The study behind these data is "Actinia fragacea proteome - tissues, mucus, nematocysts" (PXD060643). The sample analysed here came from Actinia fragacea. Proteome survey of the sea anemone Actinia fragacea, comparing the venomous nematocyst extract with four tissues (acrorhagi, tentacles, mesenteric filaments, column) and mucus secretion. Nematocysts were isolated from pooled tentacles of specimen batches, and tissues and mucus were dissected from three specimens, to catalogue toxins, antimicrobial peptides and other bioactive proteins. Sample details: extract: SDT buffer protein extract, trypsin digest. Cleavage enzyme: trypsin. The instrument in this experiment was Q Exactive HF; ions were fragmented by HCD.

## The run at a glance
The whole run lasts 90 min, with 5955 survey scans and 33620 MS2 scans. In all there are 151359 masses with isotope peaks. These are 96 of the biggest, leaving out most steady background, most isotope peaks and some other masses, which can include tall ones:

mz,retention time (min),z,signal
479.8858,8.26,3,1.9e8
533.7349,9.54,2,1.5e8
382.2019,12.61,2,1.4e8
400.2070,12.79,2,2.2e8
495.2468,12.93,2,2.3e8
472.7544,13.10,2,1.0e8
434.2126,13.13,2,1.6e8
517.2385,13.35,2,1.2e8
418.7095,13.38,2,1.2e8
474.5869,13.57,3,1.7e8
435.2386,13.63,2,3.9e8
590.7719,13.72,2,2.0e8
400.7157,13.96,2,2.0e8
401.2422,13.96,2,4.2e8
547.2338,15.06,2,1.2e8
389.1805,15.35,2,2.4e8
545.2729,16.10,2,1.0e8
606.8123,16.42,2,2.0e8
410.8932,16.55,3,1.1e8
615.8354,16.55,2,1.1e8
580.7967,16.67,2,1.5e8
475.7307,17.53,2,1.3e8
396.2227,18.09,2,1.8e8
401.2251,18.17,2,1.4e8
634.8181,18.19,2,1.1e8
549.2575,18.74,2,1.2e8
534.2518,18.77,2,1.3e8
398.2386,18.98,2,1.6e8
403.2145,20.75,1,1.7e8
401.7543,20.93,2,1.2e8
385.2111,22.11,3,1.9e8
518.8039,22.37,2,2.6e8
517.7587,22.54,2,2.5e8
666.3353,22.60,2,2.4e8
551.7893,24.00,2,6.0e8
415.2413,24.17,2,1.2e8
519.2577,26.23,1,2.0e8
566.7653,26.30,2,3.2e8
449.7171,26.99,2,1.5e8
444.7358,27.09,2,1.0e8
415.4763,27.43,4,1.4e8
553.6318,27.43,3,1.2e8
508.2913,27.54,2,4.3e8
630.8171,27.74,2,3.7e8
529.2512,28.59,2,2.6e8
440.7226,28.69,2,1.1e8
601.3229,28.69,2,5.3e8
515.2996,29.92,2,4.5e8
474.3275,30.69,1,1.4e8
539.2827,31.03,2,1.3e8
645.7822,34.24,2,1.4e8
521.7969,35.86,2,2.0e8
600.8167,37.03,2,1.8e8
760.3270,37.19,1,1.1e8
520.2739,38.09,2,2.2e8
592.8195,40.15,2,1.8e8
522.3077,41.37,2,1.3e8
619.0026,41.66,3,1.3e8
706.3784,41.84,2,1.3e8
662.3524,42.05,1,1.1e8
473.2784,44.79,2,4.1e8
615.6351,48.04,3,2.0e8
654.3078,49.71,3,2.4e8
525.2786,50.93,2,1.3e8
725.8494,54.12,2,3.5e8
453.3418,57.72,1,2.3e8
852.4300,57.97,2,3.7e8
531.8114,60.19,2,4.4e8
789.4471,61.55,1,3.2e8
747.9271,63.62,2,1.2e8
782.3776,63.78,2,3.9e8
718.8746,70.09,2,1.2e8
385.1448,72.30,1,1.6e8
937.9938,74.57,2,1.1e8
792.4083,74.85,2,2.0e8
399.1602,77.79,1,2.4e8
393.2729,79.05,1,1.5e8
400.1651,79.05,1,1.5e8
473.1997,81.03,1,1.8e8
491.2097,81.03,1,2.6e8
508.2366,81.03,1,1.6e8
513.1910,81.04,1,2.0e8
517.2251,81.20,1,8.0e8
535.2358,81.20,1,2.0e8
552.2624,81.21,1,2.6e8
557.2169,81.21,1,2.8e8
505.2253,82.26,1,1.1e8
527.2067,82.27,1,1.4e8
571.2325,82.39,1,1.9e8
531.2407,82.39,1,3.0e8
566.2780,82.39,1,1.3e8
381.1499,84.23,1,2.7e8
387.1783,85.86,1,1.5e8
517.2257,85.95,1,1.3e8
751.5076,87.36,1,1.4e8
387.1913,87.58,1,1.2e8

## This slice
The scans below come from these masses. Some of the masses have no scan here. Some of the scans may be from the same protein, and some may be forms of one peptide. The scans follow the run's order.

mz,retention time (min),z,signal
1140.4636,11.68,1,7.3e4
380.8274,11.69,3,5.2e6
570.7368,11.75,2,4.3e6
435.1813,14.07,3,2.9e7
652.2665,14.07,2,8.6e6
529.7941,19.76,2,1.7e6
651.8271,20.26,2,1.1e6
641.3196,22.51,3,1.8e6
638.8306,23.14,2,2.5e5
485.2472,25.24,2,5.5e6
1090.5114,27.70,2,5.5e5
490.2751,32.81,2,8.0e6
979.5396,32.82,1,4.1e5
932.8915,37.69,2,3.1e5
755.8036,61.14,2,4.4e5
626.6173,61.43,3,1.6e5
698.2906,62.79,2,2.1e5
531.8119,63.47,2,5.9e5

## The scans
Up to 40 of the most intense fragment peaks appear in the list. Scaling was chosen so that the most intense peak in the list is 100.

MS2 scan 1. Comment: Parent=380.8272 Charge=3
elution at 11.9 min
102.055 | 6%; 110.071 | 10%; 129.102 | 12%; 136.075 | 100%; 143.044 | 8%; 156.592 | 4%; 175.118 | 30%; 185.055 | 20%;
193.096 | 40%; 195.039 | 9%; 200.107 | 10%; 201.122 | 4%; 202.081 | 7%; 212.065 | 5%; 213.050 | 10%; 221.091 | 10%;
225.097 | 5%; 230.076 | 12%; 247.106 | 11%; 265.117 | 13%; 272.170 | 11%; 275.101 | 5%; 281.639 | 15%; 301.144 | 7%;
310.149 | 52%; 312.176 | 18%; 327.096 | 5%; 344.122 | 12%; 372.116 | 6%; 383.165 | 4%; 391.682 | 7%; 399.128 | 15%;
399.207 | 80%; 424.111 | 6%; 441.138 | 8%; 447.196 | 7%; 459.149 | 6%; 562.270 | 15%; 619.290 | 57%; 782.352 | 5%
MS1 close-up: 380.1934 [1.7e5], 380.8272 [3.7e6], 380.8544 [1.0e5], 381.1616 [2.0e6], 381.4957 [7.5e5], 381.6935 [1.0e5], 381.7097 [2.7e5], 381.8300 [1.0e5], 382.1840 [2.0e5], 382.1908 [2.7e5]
Suggested sequence: DNEYGYSHR (99%)
Peak labels: imm E = 102.055 | imm H = 110.071 | imm Y = 136.075 | y2²⁺ = 156.592 | y1 = 175.118 | int. YG-CO = 193.096 | y3²⁺ = 200.107 | a2 = 202.081 | b2-H2O = 212.065 | b2-NH3 = 213.050 | int. YG = 221.091 | int. SH = 225.097 | b2 = 230.076 | y4²⁺ = 281.639 | y5-H2O²⁺ = 301.144 | y5²⁺ = 310.149 | y2 = 312.176 | y6-NH3²⁺ = 383.165 | y6²⁺ = 391.682 | y3 = 399.207 | y7-H2O²⁺ = 447.196 | y4 = 562.270 | y5 = 619.290 | y6 = 782.352

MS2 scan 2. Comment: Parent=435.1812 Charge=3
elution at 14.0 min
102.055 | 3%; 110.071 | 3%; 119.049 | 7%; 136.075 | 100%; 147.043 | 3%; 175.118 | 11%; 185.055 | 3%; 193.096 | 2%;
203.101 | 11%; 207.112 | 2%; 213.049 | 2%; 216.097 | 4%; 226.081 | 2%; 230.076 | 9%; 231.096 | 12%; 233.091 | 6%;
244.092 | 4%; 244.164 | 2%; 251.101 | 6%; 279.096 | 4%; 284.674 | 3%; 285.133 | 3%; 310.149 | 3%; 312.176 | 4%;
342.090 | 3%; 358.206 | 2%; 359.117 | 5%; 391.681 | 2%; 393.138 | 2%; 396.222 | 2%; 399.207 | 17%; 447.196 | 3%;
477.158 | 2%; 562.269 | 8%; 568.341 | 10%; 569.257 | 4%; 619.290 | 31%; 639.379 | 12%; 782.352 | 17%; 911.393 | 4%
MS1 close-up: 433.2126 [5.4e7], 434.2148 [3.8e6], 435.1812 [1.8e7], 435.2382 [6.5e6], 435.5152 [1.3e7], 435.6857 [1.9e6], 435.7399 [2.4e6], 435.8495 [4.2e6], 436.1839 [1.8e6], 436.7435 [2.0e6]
Compared with scan 1, the neutral mass is about 163.06 Da heavier. The peaks in common include scan 1's y1, y2, y3, y4, y5, y5²⁺, y6 and y6²⁺. Shifted by that mass: scan 1's b2 to 393.138 (b3 here).
Suggested sequence: YDNEYGYSHR (99%)
Peak labels: imm E = 102.055 | imm H = 110.071 | imm Y = 136.075 | y1 = 175.118 | int. NE-CO = 216.097 | int. NE-H2O = 226.081 | int. DN = 230.076 | int. NE = 244.092 | a2 = 251.101 | b2 = 279.096 | y5²⁺ = 310.149 | y2 = 312.176 | int. DNE = 359.117 | y6²⁺ = 391.681 | b3 = 393.138 | y3 = 399.207 | y7-H2O²⁺ = 447.196 | y4 = 562.269 | y5 = 619.290 | y6 = 782.352 | y7 = 911.393

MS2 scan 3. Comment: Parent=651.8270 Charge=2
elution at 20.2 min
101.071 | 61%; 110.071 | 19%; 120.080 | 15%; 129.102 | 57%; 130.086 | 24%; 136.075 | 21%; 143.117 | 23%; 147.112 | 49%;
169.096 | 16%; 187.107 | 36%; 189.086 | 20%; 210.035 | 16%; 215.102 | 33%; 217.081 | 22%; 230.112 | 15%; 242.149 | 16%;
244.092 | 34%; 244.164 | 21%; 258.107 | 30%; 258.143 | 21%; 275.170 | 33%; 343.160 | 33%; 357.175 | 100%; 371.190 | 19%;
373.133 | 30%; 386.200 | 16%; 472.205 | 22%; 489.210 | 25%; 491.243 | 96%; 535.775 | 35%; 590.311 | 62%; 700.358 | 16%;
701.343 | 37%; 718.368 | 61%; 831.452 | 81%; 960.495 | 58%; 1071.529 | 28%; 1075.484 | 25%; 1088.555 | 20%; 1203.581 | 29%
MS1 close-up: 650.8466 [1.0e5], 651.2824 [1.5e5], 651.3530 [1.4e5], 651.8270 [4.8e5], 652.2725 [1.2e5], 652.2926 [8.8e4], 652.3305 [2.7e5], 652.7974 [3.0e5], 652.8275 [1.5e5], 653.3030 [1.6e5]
Suggested sequence: VDQELQVSEQK (99%)
Peak labels: imm Q = 101.071 | y1-H2O = 129.102 | y1-NH3 = 130.086 | y1 = 147.112 | a2 = 187.107 | int. SE-CO = 189.086 | b2 = 215.102 | int. SE = 217.081 | int. QE-CO = 230.112 | int. LQ = 242.149 | int. DQ = 244.092 | int. QE = 258.107 | y2-NH3 = 258.143 | y2 = 275.170 | b3 = 343.160 | int. QEL = 371.190 | int. DQE = 373.133 | y3-H2O = 386.200 | b4 = 472.205 | y4 = 491.243 | y9-H2O²⁺ = 535.775 | y5 = 590.311 | y6-H2O = 700.358 | y6-NH3 = 701.343 | y6 = 718.368 | y7 = 831.452 | y8 = 960.495 | y9-NH3 = 1071.529 | y9 = 1088.555 | y10 = 1203.581

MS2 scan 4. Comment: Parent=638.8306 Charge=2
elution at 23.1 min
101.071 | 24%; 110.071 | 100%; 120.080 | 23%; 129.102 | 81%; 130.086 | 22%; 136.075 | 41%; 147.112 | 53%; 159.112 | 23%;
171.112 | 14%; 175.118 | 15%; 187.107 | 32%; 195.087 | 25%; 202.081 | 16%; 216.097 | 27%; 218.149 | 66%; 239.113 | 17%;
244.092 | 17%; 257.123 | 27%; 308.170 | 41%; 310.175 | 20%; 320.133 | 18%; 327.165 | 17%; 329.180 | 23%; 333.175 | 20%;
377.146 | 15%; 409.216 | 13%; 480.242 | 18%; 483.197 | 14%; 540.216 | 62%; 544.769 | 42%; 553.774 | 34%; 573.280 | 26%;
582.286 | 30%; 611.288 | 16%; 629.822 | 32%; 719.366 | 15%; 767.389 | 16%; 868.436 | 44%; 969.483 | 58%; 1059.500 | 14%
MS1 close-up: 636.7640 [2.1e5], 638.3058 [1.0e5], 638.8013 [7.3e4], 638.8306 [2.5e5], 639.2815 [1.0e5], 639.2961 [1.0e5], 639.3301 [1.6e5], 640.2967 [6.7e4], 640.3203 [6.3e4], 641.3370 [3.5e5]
Suggested sequence: IGHTTSSIFDAK (99%)
Peak labels: imm H = 110.071 | imm F = 120.080 | y1-H2O = 129.102 | y1-NH3 = 130.086 | y1 = 147.112 | b2 = 171.112 | int. GH = 195.087 | y2 = 218.149 | int. HT = 239.113 | b3 = 308.170 | y3 = 333.175 | b4 = 409.216 | y4 = 480.242 | y10-H2O²⁺ = 544.769 | y10²⁺ = 553.774 | y11-H2O²⁺ = 573.280 | y11²⁺ = 582.286 | p-H2O²⁺ = 629.822 | y7 = 767.389 | y8 = 868.436 | y9 = 969.483 | b10 = 1059.500

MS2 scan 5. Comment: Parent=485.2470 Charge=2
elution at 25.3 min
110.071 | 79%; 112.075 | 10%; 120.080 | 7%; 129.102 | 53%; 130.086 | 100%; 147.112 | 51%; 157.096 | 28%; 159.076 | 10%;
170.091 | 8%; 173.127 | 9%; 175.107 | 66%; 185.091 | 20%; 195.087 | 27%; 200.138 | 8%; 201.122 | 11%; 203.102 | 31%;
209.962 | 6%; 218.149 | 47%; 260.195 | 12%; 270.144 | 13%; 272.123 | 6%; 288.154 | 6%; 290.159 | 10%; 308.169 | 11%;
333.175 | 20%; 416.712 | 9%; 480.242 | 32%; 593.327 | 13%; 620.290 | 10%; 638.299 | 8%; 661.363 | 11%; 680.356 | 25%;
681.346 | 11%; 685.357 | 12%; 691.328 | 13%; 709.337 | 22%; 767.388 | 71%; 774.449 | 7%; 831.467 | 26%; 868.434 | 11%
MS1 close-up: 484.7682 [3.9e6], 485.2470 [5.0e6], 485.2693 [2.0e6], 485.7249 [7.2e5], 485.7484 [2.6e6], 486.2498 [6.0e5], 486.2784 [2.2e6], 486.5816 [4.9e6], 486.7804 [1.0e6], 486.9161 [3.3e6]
Compared with scan 4, the neutral mass is about 307.17 Da lighter. Shared peaks include scan 4's y1, y2, y3, y4, y7 and y8.
Suggested sequence: TTSSIFDAK (99%)
Peak labels: imm F = 120.080 | y1-H2O = 129.102 | y1-NH3 = 130.086 | y1 = 147.112 | a2 = 175.107 | b2-H2O = 185.091 | y2-H2O = 200.138 | y2-NH3 = 201.122 | b2 = 203.102 | y2 = 218.149 | int. SSI-H2O = 270.144 | b3-H2O = 272.123 | int. SSI = 288.154 | y3 = 333.175 | y4 = 480.242 | y5 = 593.327 | y6 = 680.356 | y7 = 767.388 | y8 = 868.434

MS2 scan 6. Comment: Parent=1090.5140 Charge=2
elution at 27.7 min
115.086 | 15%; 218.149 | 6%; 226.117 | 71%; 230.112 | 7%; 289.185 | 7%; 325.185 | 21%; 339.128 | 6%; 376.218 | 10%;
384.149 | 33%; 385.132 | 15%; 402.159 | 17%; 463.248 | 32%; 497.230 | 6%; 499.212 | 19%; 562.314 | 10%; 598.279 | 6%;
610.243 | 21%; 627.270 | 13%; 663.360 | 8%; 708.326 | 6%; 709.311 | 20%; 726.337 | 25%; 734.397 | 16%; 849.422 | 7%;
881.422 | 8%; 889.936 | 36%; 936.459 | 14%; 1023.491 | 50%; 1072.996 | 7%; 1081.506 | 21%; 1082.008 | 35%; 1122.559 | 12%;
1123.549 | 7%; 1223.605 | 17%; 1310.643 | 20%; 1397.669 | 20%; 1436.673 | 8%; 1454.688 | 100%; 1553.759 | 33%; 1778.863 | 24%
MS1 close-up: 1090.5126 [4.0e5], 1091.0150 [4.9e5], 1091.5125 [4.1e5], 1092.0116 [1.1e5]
Suggested sequence: QTGDPQVGSSTVSSDATVSSAAK (99%)
Peak labels: y2 = 218.149 | int. PQ = 226.117 | b2 = 230.112 | y3 = 289.185 | int. PQV = 325.185 | y4 = 376.218 | b4-H2O = 384.149 | b4-NH3 = 385.132 | b4 = 402.159 | y5 = 463.248 | b5 = 499.212 | y6 = 562.314 | b6-NH3 = 610.243 | b6 = 627.270 | y7 = 663.360 | b7-H2O = 708.326 | b7-NH3 = 709.311 | b7 = 726.337 | y8 = 734.397 | y9 = 849.422 | y19-NH3²⁺ = 881.422 | y19²⁺ = 889.936 | y10 = 936.459 | y11 = 1023.491 | p-H2O²⁺ = 1081.506 | p-NH3²⁺ = 1082.008 | y12 = 1122.559 | y13 = 1223.605 | y14 = 1310.643 | y15 = 1397.669 | y16-H2O = 1436.673 | y16 = 1454.688 | y17 = 1553.759 | y19 = 1778.863

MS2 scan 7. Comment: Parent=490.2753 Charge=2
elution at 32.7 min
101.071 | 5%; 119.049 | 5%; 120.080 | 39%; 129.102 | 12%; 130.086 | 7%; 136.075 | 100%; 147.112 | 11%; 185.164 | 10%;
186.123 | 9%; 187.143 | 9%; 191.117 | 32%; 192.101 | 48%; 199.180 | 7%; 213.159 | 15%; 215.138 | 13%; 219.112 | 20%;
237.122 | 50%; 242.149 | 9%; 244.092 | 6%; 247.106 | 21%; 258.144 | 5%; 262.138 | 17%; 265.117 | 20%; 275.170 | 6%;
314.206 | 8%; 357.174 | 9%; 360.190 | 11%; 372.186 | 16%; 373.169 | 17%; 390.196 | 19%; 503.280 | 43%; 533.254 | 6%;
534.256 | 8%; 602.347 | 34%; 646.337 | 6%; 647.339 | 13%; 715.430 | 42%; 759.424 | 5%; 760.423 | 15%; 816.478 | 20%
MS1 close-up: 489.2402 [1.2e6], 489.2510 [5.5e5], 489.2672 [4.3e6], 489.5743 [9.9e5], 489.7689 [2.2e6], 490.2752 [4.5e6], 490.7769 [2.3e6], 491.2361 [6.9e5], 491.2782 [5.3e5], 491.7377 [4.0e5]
Suggested sequence: YTLVIQDK (99%)
Peak labels: imm Q = 101.071 | y1-H2O = 129.102 | y1-NH3 = 130.086 | imm Y = 136.075 | y1 = 147.112 | int. LV-CO = 185.164 | int. TL-CO = 187.143 | int. LV = 213.159 | int. TL = 215.138 | a2 = 237.122 | int. IQ = 242.149 | int. QD = 244.092 | b2-H2O = 247.106 | y2 = 262.138 | b2 = 265.117 | int. TLV = 314.206 | int. IQD = 357.174 | b3-H2O = 360.190 | y3-H2O = 372.186 | y3-NH3 = 373.169 | y3 = 390.196 | y4 = 503.280 | y5 = 602.347 | y6 = 715.430 | y7 = 816.478

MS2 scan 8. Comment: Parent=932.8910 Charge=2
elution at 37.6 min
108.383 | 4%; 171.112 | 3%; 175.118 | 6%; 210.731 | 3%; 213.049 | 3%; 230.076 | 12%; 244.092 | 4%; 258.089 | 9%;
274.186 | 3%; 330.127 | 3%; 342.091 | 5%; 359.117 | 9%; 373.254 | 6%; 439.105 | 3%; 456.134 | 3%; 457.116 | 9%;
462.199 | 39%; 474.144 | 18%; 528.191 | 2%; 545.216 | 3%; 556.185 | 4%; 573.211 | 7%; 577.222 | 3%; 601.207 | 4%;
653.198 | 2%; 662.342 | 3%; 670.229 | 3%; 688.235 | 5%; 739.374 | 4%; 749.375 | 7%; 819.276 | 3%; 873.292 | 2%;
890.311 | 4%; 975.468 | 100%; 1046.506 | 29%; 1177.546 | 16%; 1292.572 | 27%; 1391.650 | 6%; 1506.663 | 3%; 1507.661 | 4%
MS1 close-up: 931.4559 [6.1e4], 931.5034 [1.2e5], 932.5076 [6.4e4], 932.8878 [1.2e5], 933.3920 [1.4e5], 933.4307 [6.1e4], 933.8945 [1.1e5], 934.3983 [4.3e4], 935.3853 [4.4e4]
Suggested sequence: DNEDVDMAPESSSDVVR (99%)
Peak labels: y1 = 175.118 | b2-NH3 = 213.049 | b2 = 230.076 | int. NE = 244.092 | y2 = 274.186 | int. DVD = 330.127 | b3-NH3 = 342.091 | b3 = 359.117 | y3 = 373.254 | b4-H2O = 456.134 | b4-NH3 = 457.116 | b4 = 474.144 | a5 = 545.216 | b5-NH3 = 556.185 | b5 = 573.211 | y6 = 662.342 | b6-H2O = 670.229 | b6 = 688.235 | y7 = 749.375 | b7 = 819.276 | b8-NH3 = 873.292 | b8 = 890.311 | y9 = 975.468 | y10 = 1046.506 | y11 = 1177.546 | y12 = 1292.572 | y13 = 1391.650 | y14 = 1506.663 | y14 isotope = 1507.661

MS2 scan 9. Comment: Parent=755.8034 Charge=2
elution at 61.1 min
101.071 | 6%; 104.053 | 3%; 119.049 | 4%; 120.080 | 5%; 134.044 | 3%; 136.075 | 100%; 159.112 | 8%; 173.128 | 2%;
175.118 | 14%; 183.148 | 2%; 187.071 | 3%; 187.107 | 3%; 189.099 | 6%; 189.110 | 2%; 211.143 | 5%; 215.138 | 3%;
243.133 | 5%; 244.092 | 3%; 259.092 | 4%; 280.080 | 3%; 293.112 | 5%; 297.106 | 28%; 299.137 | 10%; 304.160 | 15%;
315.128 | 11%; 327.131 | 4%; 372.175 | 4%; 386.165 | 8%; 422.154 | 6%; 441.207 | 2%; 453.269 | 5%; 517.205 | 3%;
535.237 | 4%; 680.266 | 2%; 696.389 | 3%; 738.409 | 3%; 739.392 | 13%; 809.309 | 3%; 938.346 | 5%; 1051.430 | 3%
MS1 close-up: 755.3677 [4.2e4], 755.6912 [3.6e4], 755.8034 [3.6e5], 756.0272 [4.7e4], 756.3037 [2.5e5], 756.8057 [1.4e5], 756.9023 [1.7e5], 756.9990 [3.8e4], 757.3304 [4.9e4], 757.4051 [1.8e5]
Suggested sequence: ADQAMYEELYYD (99%)
Peak labels: imm Q = 101.071 | imm M = 104.053 | y1 = 134.044 | imm Y = 136.075 | b2 = 187.071 | int. EL-CO = 215.138 | int. EL = 243.133 | int. DQ = 244.092 | int. EE = 259.092 | int. YE = 293.112 | y2 = 297.106 | int. YY-CO = 299.137 | b3 = 315.128 | int. YY = 327.131 | int. EEL = 372.175 | b4 = 386.165 | int. YEE = 422.154 | b5 = 517.205 | int. YEEL = 535.237 | b6 = 680.266 | b7 = 809.309 | b8 = 938.346 | b9 = 1051.430

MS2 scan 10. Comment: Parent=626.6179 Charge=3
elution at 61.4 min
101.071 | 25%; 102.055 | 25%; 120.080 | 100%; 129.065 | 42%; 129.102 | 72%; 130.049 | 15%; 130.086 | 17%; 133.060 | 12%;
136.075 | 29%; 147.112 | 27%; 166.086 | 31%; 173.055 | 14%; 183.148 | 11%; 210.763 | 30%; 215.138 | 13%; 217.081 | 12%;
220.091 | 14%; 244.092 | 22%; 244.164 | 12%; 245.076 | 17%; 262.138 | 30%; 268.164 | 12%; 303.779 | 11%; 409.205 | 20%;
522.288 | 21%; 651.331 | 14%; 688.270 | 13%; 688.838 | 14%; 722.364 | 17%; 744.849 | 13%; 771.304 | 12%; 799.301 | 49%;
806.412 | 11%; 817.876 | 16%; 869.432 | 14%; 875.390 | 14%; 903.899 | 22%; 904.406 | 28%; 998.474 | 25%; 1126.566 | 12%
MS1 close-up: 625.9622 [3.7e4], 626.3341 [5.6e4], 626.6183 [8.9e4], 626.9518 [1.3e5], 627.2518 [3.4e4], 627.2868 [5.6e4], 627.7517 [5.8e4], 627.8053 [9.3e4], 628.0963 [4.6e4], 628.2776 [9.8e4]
Suggested sequence: AGDEESYKEFAELFDK (99%)
Peak labels: a2 = 101.071 | imm E = 102.055 | imm F = 120.080 | b2 = 129.065 | y1-H2O = 129.102 | y1-NH3 = 130.086 | imm Y = 136.075 | y1 = 147.112 | int. GD = 173.055 | int. ES = 217.081 | b3 = 244.092 | int. DE = 245.076 | y2 = 262.138 | y3 = 409.205 | y4 = 522.288 | y5 = 651.331 | y11²⁺ = 688.838 | y6 = 722.364 | y12-NH3²⁺ = 744.849 | y13²⁺ = 817.876 | y7 = 869.432 | y14²⁺ = 875.390 | y15²⁺ = 903.899 | y15²⁺ isotope = 904.406 | y8 = 998.474 | y9 = 1126.566

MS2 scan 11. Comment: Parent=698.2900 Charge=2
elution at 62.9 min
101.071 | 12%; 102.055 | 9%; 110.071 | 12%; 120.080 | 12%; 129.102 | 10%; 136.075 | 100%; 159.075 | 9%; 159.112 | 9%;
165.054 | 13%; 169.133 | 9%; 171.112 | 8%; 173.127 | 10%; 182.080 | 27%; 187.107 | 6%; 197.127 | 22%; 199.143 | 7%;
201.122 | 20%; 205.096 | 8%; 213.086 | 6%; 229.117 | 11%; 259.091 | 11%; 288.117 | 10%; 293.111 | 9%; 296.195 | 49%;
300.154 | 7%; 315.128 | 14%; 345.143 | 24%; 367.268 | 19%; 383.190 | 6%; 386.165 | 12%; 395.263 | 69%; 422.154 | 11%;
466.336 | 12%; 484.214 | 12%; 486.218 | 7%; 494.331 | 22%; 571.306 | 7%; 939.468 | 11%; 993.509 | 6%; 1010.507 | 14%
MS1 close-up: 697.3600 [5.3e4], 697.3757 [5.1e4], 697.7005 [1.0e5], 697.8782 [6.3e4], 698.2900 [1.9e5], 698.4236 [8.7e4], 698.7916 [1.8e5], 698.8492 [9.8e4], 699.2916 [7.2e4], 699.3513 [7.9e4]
Compared with scan 9, this peptide measures about 115.03 Da lighter. The peaks in common include scan 9's b3 and b4. Shifted by that mass: that scan's y2 to 182.080 (y1 here).
Suggested sequence: ADQAMYEELYY (80%)
Peak labels: imm Q = 101.071 | imm E = 102.055 | imm Y = 136.075 | a2 = 159.075 | y1 = 182.080 | b3 = 315.128 | y2 = 345.143 | b4 = 386.165 | int. YEE = 422.154

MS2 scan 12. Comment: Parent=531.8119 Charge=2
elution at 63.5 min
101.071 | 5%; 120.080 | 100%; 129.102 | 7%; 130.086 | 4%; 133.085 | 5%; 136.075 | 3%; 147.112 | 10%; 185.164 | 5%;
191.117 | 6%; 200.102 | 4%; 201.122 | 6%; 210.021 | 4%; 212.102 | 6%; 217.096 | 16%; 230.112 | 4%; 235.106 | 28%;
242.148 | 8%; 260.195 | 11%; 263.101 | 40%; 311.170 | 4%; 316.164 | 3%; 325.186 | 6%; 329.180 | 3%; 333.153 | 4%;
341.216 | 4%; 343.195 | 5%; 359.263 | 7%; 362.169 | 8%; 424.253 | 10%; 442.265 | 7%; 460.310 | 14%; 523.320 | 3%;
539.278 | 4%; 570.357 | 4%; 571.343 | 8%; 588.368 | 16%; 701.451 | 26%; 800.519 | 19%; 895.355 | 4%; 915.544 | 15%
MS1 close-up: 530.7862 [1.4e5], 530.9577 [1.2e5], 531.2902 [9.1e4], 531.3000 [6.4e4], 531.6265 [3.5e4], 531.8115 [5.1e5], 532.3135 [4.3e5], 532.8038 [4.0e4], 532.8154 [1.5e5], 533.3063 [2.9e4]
Suggested sequence: FDVLQTVLK (99%)
Peak labels: imm Q = 101.071 | imm F = 120.080 | y1-H2O = 129.102 | y1-NH3 = 130.086 | y1 = 147.112 | int. TV = 201.122 | int. QT-H2O = 212.102 | int. QT = 230.112 | a2 = 235.106 | int. LQ = 242.148 | y2 = 260.195 | b2 = 263.101 | int. QTV-H2O = 311.170 | int. LQT-H2O = 325.186 | int. QTV = 329.180 | int. VLQ = 341.216 | int. LQT = 343.195 | y3 = 359.263 | b3 = 362.169 | int. VLQT = 442.265 | y4 = 460.310 | y5-H2O = 570.357 | y5-NH3 = 571.343 | y5 = 588.368 | y6 = 701.451 | y7 = 800.519 | y8 = 915.544

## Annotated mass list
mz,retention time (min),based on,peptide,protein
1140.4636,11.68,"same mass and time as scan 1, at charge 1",DNEYGYSHR,Glyceraldehyde-3-phosphate dehydrogenase (A0A6P8I9T7)
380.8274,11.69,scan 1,DNEYGYSHR,Glyceraldehyde-3-phosphate dehydrogenase (A0A6P8I9T7)
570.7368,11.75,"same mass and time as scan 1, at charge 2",DNEYGYSHR,Glyceraldehyde-3-phosphate dehydrogenase (A0A6P8I9T7)
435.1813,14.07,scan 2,YDNEYGYSHR,Glyceraldehyde-3-phosphate dehydrogenase (A0A6P8I9T7)
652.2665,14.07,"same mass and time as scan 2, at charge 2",YDNEYGYSHR,Glyceraldehyde-3-phosphate dehydrogenase (A0A6P8I9T7)
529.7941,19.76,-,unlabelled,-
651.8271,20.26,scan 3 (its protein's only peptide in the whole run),VDQELQVSEQK,2-hydroxyacyl-CoA lyase 2 (A0A6P8H390) (rests on one peptide)
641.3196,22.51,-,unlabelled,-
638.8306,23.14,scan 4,IGHTTSSIFDAK,Glyceraldehyde-3-phosphate dehydrogenase (A0A6P8I9T7)
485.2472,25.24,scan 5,TTSSIFDAK,Glyceraldehyde-3-phosphate dehydrogenase (A0A6P8I9T7)
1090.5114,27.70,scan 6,QTGDPQVGSSTVSSDATVSSAAK,Serrate RNA effector molecule homolog isoform X1 (A0A6P8HFQ9)
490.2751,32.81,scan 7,YTLVIQDK,Large ribosomal subunit protein eL38 (A0A6P8ID84)
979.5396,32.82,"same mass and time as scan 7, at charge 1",YTLVIQDK,Large ribosomal subunit protein eL38 (A0A6P8ID84)
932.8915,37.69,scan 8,DNEDVDMAPESSSDVVR,Serrate RNA effector molecule homolog isoform X1 (A0A6P8HFQ9)
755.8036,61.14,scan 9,ADQAMYEELYYD,DELTA-actitoxin-Afr1c (A0A515MEN7)
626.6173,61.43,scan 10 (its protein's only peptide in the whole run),AGDEESYKEFAELFDK,Arginine kinase-like (A0A6P8HWY1) (rests on one peptide)
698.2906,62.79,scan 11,ADQAMYEELYY (uncertain),"DELTA-actitoxin-Afr1c (A0A515MEN7), if the peptide is right"
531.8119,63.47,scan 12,FDVLQTVLK,DELTA-actitoxin-Afr1c (A0A515MEN7)

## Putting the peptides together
- Scans 1, 2, 4 and 5: 4 peptides of Glyceraldehyde-3-phosphate dehydrogenase (LOC116300146, A0A6P8I9T7, Actinia tenebrosa). These scans cover residues 287-298 and 314-323 of its 335 residues.
- Scans 6 and 8: 2 peptides of Serrate RNA effector molecule homolog isoform X1 (LOC116292141, A0A6P8HFQ9, Actinia tenebrosa). These scans cover residues 569-608 of its 1183 residues.
- Scans 9 and 12: 2 peptides of DELTA-actitoxin-Afr1c (A0A515MEN7, Actinia fragacea). These scans cover residues 16-24 and 128-139 of its 179 residues. Scan 11 may belong here too.